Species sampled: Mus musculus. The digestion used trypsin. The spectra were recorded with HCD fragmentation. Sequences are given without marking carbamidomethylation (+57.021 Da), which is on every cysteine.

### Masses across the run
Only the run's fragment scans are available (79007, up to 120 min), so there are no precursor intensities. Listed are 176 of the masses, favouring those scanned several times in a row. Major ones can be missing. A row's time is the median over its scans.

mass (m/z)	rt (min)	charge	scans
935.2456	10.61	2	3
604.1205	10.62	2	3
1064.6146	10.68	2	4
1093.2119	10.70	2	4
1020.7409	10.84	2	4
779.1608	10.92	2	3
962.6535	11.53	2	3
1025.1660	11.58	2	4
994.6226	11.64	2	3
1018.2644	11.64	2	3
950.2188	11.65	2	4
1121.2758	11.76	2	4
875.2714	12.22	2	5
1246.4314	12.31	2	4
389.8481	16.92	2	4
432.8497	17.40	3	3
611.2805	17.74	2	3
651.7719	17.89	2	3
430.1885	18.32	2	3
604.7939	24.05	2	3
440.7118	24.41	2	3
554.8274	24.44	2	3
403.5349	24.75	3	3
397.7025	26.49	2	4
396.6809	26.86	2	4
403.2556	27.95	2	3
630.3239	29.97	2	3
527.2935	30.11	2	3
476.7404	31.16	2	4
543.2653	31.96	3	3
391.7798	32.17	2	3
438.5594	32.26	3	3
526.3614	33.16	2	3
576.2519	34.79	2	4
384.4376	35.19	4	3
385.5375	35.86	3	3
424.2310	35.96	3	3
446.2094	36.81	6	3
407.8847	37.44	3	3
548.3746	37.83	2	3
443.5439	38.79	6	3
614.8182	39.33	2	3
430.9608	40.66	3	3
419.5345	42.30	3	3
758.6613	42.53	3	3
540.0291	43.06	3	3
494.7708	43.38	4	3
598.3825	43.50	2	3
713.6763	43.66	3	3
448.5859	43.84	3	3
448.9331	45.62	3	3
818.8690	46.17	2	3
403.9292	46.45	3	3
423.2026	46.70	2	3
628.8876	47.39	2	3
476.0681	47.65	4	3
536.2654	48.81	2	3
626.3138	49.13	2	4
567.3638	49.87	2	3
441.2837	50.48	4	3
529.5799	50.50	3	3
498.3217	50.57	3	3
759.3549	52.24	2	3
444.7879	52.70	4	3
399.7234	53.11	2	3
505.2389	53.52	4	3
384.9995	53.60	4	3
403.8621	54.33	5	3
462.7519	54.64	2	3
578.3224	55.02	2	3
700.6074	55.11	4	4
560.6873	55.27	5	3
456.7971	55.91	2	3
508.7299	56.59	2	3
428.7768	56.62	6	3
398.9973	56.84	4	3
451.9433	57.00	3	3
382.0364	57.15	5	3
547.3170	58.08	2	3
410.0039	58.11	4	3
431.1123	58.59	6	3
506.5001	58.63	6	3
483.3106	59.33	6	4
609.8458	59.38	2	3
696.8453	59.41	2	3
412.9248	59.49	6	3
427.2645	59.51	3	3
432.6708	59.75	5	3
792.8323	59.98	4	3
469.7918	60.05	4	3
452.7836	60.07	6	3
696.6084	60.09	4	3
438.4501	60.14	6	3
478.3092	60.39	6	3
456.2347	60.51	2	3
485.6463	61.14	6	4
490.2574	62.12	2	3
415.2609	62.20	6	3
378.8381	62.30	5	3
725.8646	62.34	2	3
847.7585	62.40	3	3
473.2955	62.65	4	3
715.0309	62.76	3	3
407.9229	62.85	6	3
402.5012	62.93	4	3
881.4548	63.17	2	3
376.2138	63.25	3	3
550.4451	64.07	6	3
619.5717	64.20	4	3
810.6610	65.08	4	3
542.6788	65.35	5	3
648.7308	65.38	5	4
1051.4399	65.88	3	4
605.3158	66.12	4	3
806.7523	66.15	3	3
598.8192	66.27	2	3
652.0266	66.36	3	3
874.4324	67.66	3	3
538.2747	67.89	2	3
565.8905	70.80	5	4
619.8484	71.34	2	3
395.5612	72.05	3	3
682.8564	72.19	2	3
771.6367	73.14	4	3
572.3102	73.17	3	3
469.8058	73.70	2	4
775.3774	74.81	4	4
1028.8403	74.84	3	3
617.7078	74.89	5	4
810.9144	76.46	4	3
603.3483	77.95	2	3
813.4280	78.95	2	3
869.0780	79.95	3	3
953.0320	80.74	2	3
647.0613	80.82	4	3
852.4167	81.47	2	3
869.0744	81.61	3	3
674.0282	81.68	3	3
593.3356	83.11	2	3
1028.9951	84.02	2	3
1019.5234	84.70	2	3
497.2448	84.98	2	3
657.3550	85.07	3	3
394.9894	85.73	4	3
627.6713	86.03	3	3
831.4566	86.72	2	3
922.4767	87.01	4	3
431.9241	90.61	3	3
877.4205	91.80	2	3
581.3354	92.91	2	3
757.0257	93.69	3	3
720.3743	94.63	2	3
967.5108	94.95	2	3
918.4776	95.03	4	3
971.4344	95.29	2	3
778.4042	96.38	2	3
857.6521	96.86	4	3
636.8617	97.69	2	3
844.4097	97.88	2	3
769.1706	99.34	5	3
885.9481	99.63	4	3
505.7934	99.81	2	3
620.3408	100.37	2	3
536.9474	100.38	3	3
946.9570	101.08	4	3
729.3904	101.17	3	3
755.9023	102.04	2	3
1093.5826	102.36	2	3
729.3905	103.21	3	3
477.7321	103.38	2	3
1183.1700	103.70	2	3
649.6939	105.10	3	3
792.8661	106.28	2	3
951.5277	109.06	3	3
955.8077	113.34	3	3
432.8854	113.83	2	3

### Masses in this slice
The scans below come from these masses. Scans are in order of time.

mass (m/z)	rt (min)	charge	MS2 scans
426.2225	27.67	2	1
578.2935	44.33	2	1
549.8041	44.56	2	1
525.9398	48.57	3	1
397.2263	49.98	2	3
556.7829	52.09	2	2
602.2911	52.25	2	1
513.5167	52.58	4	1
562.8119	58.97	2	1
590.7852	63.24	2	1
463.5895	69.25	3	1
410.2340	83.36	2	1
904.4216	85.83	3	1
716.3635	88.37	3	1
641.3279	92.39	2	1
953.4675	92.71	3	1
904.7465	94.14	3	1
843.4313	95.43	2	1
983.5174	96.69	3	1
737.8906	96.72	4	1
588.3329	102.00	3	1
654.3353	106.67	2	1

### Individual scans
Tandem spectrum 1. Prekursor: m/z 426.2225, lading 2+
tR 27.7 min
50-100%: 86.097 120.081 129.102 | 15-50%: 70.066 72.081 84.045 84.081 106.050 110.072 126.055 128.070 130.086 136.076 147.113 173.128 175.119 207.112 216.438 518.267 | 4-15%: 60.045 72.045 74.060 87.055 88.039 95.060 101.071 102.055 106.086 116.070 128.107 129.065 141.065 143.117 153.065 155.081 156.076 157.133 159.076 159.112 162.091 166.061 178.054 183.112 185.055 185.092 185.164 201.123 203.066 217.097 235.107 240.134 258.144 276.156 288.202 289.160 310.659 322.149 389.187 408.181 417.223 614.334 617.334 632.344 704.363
Putative peptide: FSVTQNR
How sure: secure, 99%
Assigned peaks:
mz,ion
60.045,Imm-S
72.081,Imm-V
74.060,Imm-T
84.045,Imm-Q-NH3
87.055,Imm-N
101.071,Imm-Q
120.081,Imm-F
175.119,y(1)
207.112,a(2)
217.097,b(2)-H2O
235.107,b(2)
289.160,y(2)
417.223,y(3)
518.267,y(4)
617.334,y(5)
704.363,y(6)

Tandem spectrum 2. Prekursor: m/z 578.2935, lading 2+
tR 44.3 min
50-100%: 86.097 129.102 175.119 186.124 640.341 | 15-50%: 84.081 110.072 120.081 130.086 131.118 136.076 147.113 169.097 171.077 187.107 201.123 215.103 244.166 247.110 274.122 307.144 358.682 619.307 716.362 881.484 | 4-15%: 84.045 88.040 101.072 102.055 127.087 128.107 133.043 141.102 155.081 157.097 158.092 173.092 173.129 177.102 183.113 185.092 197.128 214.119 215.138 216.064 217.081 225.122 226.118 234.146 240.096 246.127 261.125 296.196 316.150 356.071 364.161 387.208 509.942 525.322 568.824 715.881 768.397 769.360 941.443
Putative peptide: no reliable match

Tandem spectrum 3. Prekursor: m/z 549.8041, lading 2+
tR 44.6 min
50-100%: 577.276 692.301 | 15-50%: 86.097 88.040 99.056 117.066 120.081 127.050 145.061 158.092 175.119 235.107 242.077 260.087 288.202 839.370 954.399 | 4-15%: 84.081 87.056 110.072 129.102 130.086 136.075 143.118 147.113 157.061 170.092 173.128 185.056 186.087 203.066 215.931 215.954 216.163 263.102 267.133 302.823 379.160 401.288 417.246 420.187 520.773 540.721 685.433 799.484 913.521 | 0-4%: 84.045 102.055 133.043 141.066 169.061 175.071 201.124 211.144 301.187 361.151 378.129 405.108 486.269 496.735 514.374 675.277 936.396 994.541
Putative peptide: NANNGNLLLR
How sure: secure, 99%
Assigned peaks:
mz,ion
86.097,Imm-L/I
87.056,a(1)
158.092,a(2)
169.061,b(2)-NH3
175.119,y(1)
186.087,b(2)
288.202,y(2)
401.288,y(3)
514.374,y(4)
685.433,y(6)
799.484,y(7)
913.521,y(8)
Another precursor seems to contribute: GSDFDCELR, 2+, precursor 549.73. Ions: b(2) 145.061, b(3) 260.087, y(3) 417.246, y(4) 577.276, y(5) 692.301, y(6) 839.370, y(7) 954.399

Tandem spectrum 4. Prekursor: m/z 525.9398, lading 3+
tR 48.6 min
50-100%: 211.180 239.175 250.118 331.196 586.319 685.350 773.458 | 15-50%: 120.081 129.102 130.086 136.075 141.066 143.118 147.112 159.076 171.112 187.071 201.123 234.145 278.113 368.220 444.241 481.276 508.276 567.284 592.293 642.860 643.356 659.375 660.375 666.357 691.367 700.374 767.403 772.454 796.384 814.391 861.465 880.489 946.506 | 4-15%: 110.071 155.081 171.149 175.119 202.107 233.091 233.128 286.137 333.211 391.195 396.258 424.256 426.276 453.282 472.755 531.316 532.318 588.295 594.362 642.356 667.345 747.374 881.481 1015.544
Putative peptide: no reliable match

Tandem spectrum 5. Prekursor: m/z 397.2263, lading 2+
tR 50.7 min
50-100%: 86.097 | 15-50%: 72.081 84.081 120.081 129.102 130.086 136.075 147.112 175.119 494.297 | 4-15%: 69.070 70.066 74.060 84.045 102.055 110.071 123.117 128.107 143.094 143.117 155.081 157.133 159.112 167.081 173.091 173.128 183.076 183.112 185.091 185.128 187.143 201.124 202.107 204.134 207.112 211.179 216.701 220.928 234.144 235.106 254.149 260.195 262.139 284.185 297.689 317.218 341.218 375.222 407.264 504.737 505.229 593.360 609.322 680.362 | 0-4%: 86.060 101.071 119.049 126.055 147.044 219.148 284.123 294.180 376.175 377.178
Putative peptide: IASFLDK
How sure: probable, 95%
Assigned peaks:
mz,ion
84.081,Imm-K-NH3
86.097,Imm-L/I
120.081,Imm-F
129.102,y(1)-H2O
130.086,y(1)-NH3
147.112,y(1)
157.133,a(2)
185.128,b(2)
254.149,b(3)-H2O
262.139,y(2)
375.222,y(3)
609.322,y(5)
680.362,y(6)

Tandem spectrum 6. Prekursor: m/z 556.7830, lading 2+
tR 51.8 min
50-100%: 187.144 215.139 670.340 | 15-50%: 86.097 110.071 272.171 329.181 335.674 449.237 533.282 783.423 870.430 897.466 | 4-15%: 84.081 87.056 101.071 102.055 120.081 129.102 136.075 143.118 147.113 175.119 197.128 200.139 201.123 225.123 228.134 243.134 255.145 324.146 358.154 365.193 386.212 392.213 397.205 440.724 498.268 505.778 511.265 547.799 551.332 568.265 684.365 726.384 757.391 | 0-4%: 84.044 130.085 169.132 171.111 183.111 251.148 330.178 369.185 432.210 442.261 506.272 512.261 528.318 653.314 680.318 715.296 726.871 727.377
Putative peptide: no reliable match

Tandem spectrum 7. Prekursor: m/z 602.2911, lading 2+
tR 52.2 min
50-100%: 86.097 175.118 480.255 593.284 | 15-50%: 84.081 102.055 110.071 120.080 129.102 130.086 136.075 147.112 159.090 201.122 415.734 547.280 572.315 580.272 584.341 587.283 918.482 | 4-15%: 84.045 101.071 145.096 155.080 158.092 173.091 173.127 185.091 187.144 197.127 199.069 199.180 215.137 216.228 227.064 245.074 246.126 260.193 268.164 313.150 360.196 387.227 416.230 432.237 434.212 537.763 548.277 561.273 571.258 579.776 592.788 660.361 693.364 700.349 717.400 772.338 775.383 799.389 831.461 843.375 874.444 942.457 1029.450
Putative peptide: (ac)-SDELREAWR
How sure: favoured, 80%
Assigned peaks:
mz,ion
84.045,Imm-E-H2O
86.097,Imm-L/I
102.055,a(1)
158.092,y(1)-NH3
159.090,Imm-W
175.118,y(1)
227.064,b(2)-H2O
245.074,b(2)
313.150,b(5)-H2O++
415.734,y(6)++
432.237,y(3)
480.255,y(7)++
537.763,y(8)++
561.273,y(4)
593.284,prec-H2O++
700.349,y(5)-NH3
772.338,b(6)
843.375,b(7)
942.457,y(7)-NH3
1029.450,b(8)

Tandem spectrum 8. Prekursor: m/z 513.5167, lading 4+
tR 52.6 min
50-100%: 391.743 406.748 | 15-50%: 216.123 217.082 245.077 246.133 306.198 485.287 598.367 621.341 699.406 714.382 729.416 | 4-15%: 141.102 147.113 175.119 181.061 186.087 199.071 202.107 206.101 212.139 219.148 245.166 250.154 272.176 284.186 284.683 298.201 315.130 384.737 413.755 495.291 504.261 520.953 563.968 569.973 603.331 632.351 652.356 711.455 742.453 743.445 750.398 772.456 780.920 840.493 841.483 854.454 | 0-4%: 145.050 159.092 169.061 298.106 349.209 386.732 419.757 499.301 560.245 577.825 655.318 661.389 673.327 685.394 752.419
Putative peptide: DEVFGTVKEDVSLHGYKK
How sure: probable, 90%
Assigned peaks:
mz,ion
147.113,y(1)
217.082,a(2)
245.077,b(2)
495.291,y(4)
520.953,y(14)+++
569.973,y(15)+++
632.351,y(5)
652.356,y(11)++
752.419,y(13)++
780.920,y(14)++
854.454,y(15)++

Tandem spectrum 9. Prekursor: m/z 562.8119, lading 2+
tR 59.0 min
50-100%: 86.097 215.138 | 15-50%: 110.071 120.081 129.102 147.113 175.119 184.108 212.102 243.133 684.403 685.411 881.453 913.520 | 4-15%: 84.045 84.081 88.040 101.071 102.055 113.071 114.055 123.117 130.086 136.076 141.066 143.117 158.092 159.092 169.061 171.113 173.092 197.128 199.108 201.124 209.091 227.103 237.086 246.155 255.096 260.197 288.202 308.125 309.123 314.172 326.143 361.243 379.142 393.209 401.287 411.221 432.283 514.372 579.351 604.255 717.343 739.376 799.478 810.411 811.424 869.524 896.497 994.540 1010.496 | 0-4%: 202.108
Relative to scan 3, the neutral mass is about 26.02 Da heavier. Shared peaks include scan 3's y(1), y(2), y(3), y(4), y(7) and y(8). Moved by the same mass: that scan's b(2) to 212.102.
Putative peptide: (+26)-NANNGNLLLR
How sure: probable, 85%
Assigned peaks:
mz,ion
86.097,Imm-L/I
113.071,a(1)
141.066,b(1)
158.092,y(1)-NH3
175.119,y(1)
184.108,a(2)
212.102,b(2)
288.202,y(2)
326.143,b(3)
401.287,y(3)
514.372,y(4)
799.478,y(7)
896.497,y(8)-NH3
913.520,y(8)

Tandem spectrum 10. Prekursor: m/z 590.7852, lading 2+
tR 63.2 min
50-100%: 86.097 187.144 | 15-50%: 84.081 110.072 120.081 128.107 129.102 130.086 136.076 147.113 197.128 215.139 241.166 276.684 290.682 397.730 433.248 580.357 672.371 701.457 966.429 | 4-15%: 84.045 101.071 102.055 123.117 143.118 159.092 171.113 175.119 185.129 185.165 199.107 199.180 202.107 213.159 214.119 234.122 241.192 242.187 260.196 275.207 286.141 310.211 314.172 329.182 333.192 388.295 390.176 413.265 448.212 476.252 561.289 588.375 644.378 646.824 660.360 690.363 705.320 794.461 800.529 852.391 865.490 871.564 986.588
Putative peptide: TINFQEDWK
How sure: secure, 99%
Assigned peaks:
mz,ion
84.045,Imm-E-H2O
84.081,Imm-K-NH3
86.097,Imm-L/I
101.071,Imm-Q
102.055,Imm-E
120.081,Imm-F
129.102,y(1)-H2O
130.086,y(1)-NH3
147.113,y(1)
159.092,Imm-W
187.144,a(2)
197.128,b(2)-H2O
215.139,b(2)
329.182,b(3)
333.192,y(2)
390.176,int(NFQ)
476.252,b(4)
705.320,y(5)
852.391,y(6)
966.429,y(7)

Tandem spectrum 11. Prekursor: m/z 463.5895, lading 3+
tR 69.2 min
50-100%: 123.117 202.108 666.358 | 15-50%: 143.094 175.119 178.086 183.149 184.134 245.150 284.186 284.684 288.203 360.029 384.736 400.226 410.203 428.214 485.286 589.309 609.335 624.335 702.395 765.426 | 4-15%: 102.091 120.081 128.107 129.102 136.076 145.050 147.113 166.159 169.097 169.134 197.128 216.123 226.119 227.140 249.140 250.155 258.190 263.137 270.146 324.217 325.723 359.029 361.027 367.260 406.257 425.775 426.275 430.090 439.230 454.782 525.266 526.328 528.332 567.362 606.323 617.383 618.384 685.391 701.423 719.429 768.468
Putative peptide: PATGTPVVGGLTYR
How sure: secure, 99%
Assigned peaks:
mz,ion
136.076,Imm-Y
169.097,b(2)
175.119,y(1)
270.146,b(3)
410.203,b(5)-H2O
428.214,b(5)
439.230,y(3)
525.266,b(6)
606.323,b(7)-H2O
609.335,y(5)
624.335,b(7)
666.358,y(6)
765.426,y(7)

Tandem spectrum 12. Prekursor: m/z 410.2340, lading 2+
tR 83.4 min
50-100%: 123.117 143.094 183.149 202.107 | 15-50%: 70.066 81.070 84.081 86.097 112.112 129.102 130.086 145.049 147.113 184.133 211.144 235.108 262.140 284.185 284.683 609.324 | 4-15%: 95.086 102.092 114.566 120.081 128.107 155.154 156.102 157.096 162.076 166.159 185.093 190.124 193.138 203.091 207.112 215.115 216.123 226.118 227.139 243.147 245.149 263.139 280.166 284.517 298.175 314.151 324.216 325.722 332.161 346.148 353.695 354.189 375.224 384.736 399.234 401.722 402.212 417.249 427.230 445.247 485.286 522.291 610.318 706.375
Putative peptide: no reliable match

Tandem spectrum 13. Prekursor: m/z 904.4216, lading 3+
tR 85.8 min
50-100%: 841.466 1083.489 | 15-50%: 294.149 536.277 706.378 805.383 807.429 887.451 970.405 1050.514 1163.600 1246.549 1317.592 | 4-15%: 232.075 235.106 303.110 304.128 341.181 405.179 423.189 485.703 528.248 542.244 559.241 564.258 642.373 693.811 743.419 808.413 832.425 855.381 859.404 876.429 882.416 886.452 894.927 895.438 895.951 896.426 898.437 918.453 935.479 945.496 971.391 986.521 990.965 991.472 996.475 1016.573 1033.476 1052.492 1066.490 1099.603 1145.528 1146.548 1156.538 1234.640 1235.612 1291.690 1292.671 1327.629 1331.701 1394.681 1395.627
Putative peptide: TATNGHCIDIYACALDQTGLLEM(ox)K
How sure: secure, 99%
Assigned peaks:
mz,ion
232.075,int(AC)
235.106,int(YA)
294.149,y(2)
303.110,int(ACA)
405.179,y(3)-H2O
423.189,y(3)
485.703,b(9)++
536.277,y(4)
542.244,b(10)++
564.258,b(6)-H2O
706.378,y(6)
807.429,y(7)
855.381,b(8)
918.453,y(8)-NH3
935.479,y(8)
970.405,b(9)
986.521,y(9)-CH4SO
1033.476,y(9)-NH3
1050.514,y(9)
1083.489,b(10)
1099.603,y(10)-CH4SO
1163.600,y(10)
1234.640,y(11)
1246.549,b(11)
1317.592,b(12)
1394.681,y(12)

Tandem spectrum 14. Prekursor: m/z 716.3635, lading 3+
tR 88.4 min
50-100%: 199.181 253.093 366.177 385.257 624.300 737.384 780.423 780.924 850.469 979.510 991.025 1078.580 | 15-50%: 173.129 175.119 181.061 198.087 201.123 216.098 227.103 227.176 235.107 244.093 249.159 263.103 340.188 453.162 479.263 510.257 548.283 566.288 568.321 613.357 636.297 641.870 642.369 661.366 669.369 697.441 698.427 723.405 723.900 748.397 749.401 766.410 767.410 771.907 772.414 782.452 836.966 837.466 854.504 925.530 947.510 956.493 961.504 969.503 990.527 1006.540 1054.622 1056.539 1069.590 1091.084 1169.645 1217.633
Putative peptide: QDPELAYISSNFITGHGIGK
How sure: probable, 90%
Assigned peaks:
mz,ion
216.098,a(2)
244.093,b(2)
453.162,b(4)-NH3
568.321,y(6)
636.297,b(6)-H2O
669.369,y(7)
782.452,y(8)
1217.633,y(12)
Another precursor seems to contribute: LIKEELQSQVELLNSFEK, 3+, precursor 716.39. Ions: b(2) 227.176, y(4) 510.257, b(5) 613.357, y(5) 624.300, y(6) 737.384, y(7) 850.469, b(7) 854.504, y(8) 979.510, b(9) 1069.590, y(9) 1078.580

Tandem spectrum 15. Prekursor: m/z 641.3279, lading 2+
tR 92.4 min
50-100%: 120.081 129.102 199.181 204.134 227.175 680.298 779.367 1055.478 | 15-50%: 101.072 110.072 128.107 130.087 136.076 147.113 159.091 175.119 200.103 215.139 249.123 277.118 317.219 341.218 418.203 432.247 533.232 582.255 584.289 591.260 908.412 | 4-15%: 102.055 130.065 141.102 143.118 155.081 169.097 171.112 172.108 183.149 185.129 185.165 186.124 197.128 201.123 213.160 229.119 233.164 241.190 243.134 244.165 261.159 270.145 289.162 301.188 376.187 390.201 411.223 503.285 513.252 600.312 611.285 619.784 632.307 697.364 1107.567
Putative peptide: ILFEVFDENR
How sure: favoured, 70%
Also possible: LLFEVFDENR (outside chance, 30%)
Leucine and isoleucine cannot be told apart here.
Assigned peaks (top candidate):
mz,ion
102.055,Imm-E
120.081,Imm-F
175.119,y(1)
199.181,a(2)
227.175,b(2)
289.162,y(2)
376.187,int(FEV)
390.201,int(LFE)
418.203,y(3)
503.285,b(4)
533.232,y(4)
680.298,y(5)
779.367,y(6)
908.412,y(7)
1055.478,y(8)

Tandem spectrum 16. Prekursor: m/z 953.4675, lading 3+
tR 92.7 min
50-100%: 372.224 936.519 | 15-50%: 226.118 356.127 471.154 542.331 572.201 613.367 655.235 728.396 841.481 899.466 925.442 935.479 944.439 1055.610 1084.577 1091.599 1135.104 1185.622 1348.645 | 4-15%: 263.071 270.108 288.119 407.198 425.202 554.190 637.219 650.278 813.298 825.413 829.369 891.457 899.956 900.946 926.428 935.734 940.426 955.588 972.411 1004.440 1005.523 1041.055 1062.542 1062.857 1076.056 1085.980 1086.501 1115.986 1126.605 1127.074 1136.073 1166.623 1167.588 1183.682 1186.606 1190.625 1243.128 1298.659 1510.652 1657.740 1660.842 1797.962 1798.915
Putative peptide: EPM(ox)DTTSAVIHSENFQTLLDAGLPQK
How sure: probable, 95%
Assigned peaks:
mz,ion
226.118,int(PQ)
263.071,int(M(ox)D)
356.127,b(3)-H2O
372.224,y(3)
471.154,b(4)-H2O
542.331,y(5)
572.201,b(5)-H2O
613.367,y(6)
728.396,y(7)
829.369,b(15)-H2O++
841.481,y(8)
899.466,y(16)++
1005.523,y(18)++
1041.055,y(19)++
1055.610,y(10)
1076.056,y(20)-NH3++
1084.577,y(20)++
1135.104,y(21)++
1183.682,y(11)
1185.622,y(22)++
1243.128,y(23)++
1510.652,b(14)-H2O
1657.740,b(15)-H2O
1660.842,y(15)

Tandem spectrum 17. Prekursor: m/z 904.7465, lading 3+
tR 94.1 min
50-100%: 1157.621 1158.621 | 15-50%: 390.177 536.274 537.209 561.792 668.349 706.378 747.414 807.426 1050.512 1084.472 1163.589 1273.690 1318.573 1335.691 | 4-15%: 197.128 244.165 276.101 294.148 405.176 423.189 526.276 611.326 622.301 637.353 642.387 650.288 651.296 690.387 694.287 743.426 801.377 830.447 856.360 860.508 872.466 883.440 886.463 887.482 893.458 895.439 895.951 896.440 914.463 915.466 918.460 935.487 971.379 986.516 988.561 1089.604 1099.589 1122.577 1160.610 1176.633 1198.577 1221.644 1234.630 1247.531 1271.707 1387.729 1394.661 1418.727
Relative to scan 13, the neutral mass is about 0.97 Da heavier. Recurring here: scan 13's y(4), y(6), y(7), y(8), y(9), y(10), y(11) and y(12). Moved by the same mass: scan 13's b(8) to 856.360, b(9) to 971.379, b(10) to 1084.472, b(11) to 1247.531, b(12) to 1318.573.
Putative peptide: TATN(deam)GHCIDIYACALDQTGLLEM(ox)K
How sure: probable, 90%
Assigned peaks:
mz,ion
294.148,y(2)
405.176,y(3)-H2O
423.189,y(3)
536.274,y(4)
706.378,y(6)
743.426,y(7)-CH4SO
807.426,y(7)
856.360,b(8)
918.460,y(8)-NH3
935.487,y(8)
971.379,b(9)
986.516,y(9)-CH4SO
1050.512,y(9)
1084.472,b(10)
1099.589,y(10)-CH4SO
1163.589,y(10)
1234.630,y(11)
1247.531,b(11)
1318.573,b(12)
1394.661,y(12)

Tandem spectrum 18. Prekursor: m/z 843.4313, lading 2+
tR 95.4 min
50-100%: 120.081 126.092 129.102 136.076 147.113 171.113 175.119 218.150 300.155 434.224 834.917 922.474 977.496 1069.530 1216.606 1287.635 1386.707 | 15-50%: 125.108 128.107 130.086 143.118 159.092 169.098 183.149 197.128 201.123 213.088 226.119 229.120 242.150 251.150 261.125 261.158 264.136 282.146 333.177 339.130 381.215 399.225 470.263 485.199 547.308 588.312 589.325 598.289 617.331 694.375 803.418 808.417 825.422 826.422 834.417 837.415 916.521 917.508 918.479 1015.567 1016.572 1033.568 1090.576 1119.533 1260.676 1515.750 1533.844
Putative peptide: (ac)-KEVAFFNNFLTDAK
How sure: probable, 90%
Assigned peaks:
mz,ion
120.081,Imm-F
129.102,y(1)-H2O
130.086,y(1)-NH3
143.118,a(1)
147.113,y(1)
171.113,b(1)
201.123,y(2)-NH3
218.150,y(2)
229.120,int(EV)
261.158,int(FL)
282.146,b(2)-H2O
300.155,b(2)
333.177,y(3)
381.215,b(3)-H2O
399.225,b(3)
434.224,y(4)
470.263,b(4)
547.308,y(5)
617.331,b(5)
694.375,y(6)
808.417,y(7)
834.417,prec-H2O++
834.917,prec-NH3++
1069.530,y(9)
1216.606,y(10)
1287.635,y(11)
1386.707,y(12)
1515.750,y(13)

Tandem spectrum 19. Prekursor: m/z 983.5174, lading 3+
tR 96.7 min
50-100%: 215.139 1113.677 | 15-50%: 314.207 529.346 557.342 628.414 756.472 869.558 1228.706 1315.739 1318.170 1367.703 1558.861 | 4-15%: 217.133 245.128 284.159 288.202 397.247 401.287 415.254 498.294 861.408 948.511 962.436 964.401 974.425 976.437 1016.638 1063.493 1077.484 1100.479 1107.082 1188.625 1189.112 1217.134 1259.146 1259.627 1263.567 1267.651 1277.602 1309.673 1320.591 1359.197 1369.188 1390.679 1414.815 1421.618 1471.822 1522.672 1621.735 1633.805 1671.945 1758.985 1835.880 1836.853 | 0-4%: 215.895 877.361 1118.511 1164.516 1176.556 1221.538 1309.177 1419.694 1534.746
Putative peptide: TLVTTGYSTEHSISGVSDPFLQVQILR
How sure: secure, 99%
Assigned peaks:
mz,ion
215.139,b(2)
217.133,int(PF-CO)
245.128,int(PF)
288.202,y(2)
314.207,b(3)
397.247,b(4)-H2O
401.287,y(3)
415.254,b(4)
498.294,b(5)-H2O
529.346,y(4)
557.342,y(9)++
628.414,y(5)
756.472,y(6)
869.558,y(7)
948.511,y(17)++
1016.638,y(8)
1107.082,y(20)++
1113.677,y(9)
1188.625,y(21)++
1217.134,y(22)++
1228.706,y(10)
1259.146,y(23)-NH3++
1267.651,y(23)++
1277.602,b(12)
1309.177,y(24)-H2O++
1309.673,y(24)-NH3++
1315.739,y(11)
1318.170,y(24)++
1359.197,y(25)-NH3++
1367.703,y(25)++
1390.679,b(13)
1414.815,y(12)
1471.822,y(13)
1534.746,b(15)
1558.861,y(14)
1633.805,b(16)
1671.945,y(15)
1758.985,y(16)
1835.880,b(18)

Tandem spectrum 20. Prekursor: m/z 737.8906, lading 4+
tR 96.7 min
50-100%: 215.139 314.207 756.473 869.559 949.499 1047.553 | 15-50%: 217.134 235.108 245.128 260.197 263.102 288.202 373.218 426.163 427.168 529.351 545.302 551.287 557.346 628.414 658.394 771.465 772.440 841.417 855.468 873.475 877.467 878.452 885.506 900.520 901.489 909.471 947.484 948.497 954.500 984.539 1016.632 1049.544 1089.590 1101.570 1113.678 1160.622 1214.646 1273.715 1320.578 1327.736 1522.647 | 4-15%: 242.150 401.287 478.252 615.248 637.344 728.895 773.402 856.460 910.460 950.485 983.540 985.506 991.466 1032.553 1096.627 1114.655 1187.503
Same neutral mass as scan 19, at another charge and at about the same time. The peaks in common include that scan's y(3), y(4), y(5), y(6), y(7), y(8), y(9) and y(9)++.
Putative peptide: TLVTTGYSTEHSISGVSDPFLQVQILR
How sure: probable, 90%
Assigned peaks:
mz,ion
215.139,b(2)
288.202,y(2)
314.207,b(3)
401.287,y(3)
529.351,y(4)
557.346,y(9)++
628.414,y(5)
756.473,y(6)
869.559,y(7)
1016.632,y(8)
1113.678,y(9)

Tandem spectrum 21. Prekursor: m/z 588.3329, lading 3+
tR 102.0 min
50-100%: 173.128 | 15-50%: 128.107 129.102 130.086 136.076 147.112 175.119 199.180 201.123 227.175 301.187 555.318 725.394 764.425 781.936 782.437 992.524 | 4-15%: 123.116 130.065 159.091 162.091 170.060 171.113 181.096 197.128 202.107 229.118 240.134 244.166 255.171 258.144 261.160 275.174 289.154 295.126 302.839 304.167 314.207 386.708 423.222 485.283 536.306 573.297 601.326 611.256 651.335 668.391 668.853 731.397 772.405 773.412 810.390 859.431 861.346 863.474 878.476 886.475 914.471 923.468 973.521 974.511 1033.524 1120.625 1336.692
Putative peptide: SLILSEKEVLDLFEK
How sure: secure, 99%
Assigned peaks:
mz,ion
129.102,y(1)-H2O
130.086,y(1)-NH3
147.112,y(1)
173.128,a(2)
199.180,int(LI-CO)
201.123,b(2)
227.175,int(LI)
229.118,int(EV)
258.144,y(2)-H2O
261.160,int(LF)
314.207,b(3)
423.222,y(3)
536.306,y(4)
651.335,y(5)
668.853,y(11)++
725.394,y(12)++
764.425,y(6)
781.936,y(13)++
782.437,y(13)++ 13C
974.511,y(8)-H2O
992.524,y(8)
1120.625,y(9)
1336.692,y(11)

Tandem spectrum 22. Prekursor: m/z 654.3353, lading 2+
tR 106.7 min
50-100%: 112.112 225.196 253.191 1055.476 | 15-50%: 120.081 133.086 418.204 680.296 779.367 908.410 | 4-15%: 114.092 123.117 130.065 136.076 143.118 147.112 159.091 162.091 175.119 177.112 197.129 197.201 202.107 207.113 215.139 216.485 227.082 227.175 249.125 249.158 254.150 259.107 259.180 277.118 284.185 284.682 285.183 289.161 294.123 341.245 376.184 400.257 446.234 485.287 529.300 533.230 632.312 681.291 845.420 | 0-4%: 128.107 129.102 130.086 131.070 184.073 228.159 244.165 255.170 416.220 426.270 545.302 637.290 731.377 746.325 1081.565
Putative peptide: (+26)-ILFEVFDENR
How sure: favoured, 70%
Also possible: (+26)-LLFEVFDENR (outside chance, 10%)
Leucine and isoleucine cannot be told apart here.
Assigned peaks (top candidate):
mz,ion
112.112,a(1)
120.081,Imm-F
175.119,y(1)
225.196,a(2)
249.125,int(FE-CO)
253.191,b(2)
259.107,int(FE-H2O)
277.118,int(FE)
289.161,y(2)
376.184,int(FEV)
400.257,b(3)
418.204,y(3)
529.300,b(4)
533.230,y(4)
680.296,y(5)
779.367,y(6)
908.410,y(7)
1055.476,y(8)

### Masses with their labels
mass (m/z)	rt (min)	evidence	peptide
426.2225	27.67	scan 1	FSVTQNR
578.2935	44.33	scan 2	no label
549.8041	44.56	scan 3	NANNGNLLLR
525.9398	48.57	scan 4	no label
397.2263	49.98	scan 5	IASFLDK
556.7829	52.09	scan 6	no label
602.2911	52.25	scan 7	(ac)-SDELREAWR (uncertain)
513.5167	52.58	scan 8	DEVFGTVKEDVSLHGYKK
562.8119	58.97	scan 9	(+26)-NANNGNLLLR
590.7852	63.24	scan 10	TINFQEDWK
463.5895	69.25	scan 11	PATGTPVVGGLTYR
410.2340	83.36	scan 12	no label
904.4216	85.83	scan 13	TATNGHCIDIYACALDQTGLLEM(ox)K
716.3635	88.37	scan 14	QDPELAYISSNFITGHGIGK
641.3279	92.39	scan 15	ILFEVFDENR (I or L uncertain)
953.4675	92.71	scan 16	EPM(ox)DTTSAVIHSENFQTLLDAGLPQK
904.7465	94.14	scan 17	TATN(deam)GHCIDIYACALDQTGLLEM(ox)K
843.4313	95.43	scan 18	(ac)-KEVAFFNNFLTDAK
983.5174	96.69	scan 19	TLVTTGYSTEHSISGVSDPFLQVQILR
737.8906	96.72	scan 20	TLVTTGYSTEHSISGVSDPFLQVQILR
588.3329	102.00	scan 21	SLILSEKEVLDLFEK
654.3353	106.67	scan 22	(+26)-ILFEVFDENR (uncertain)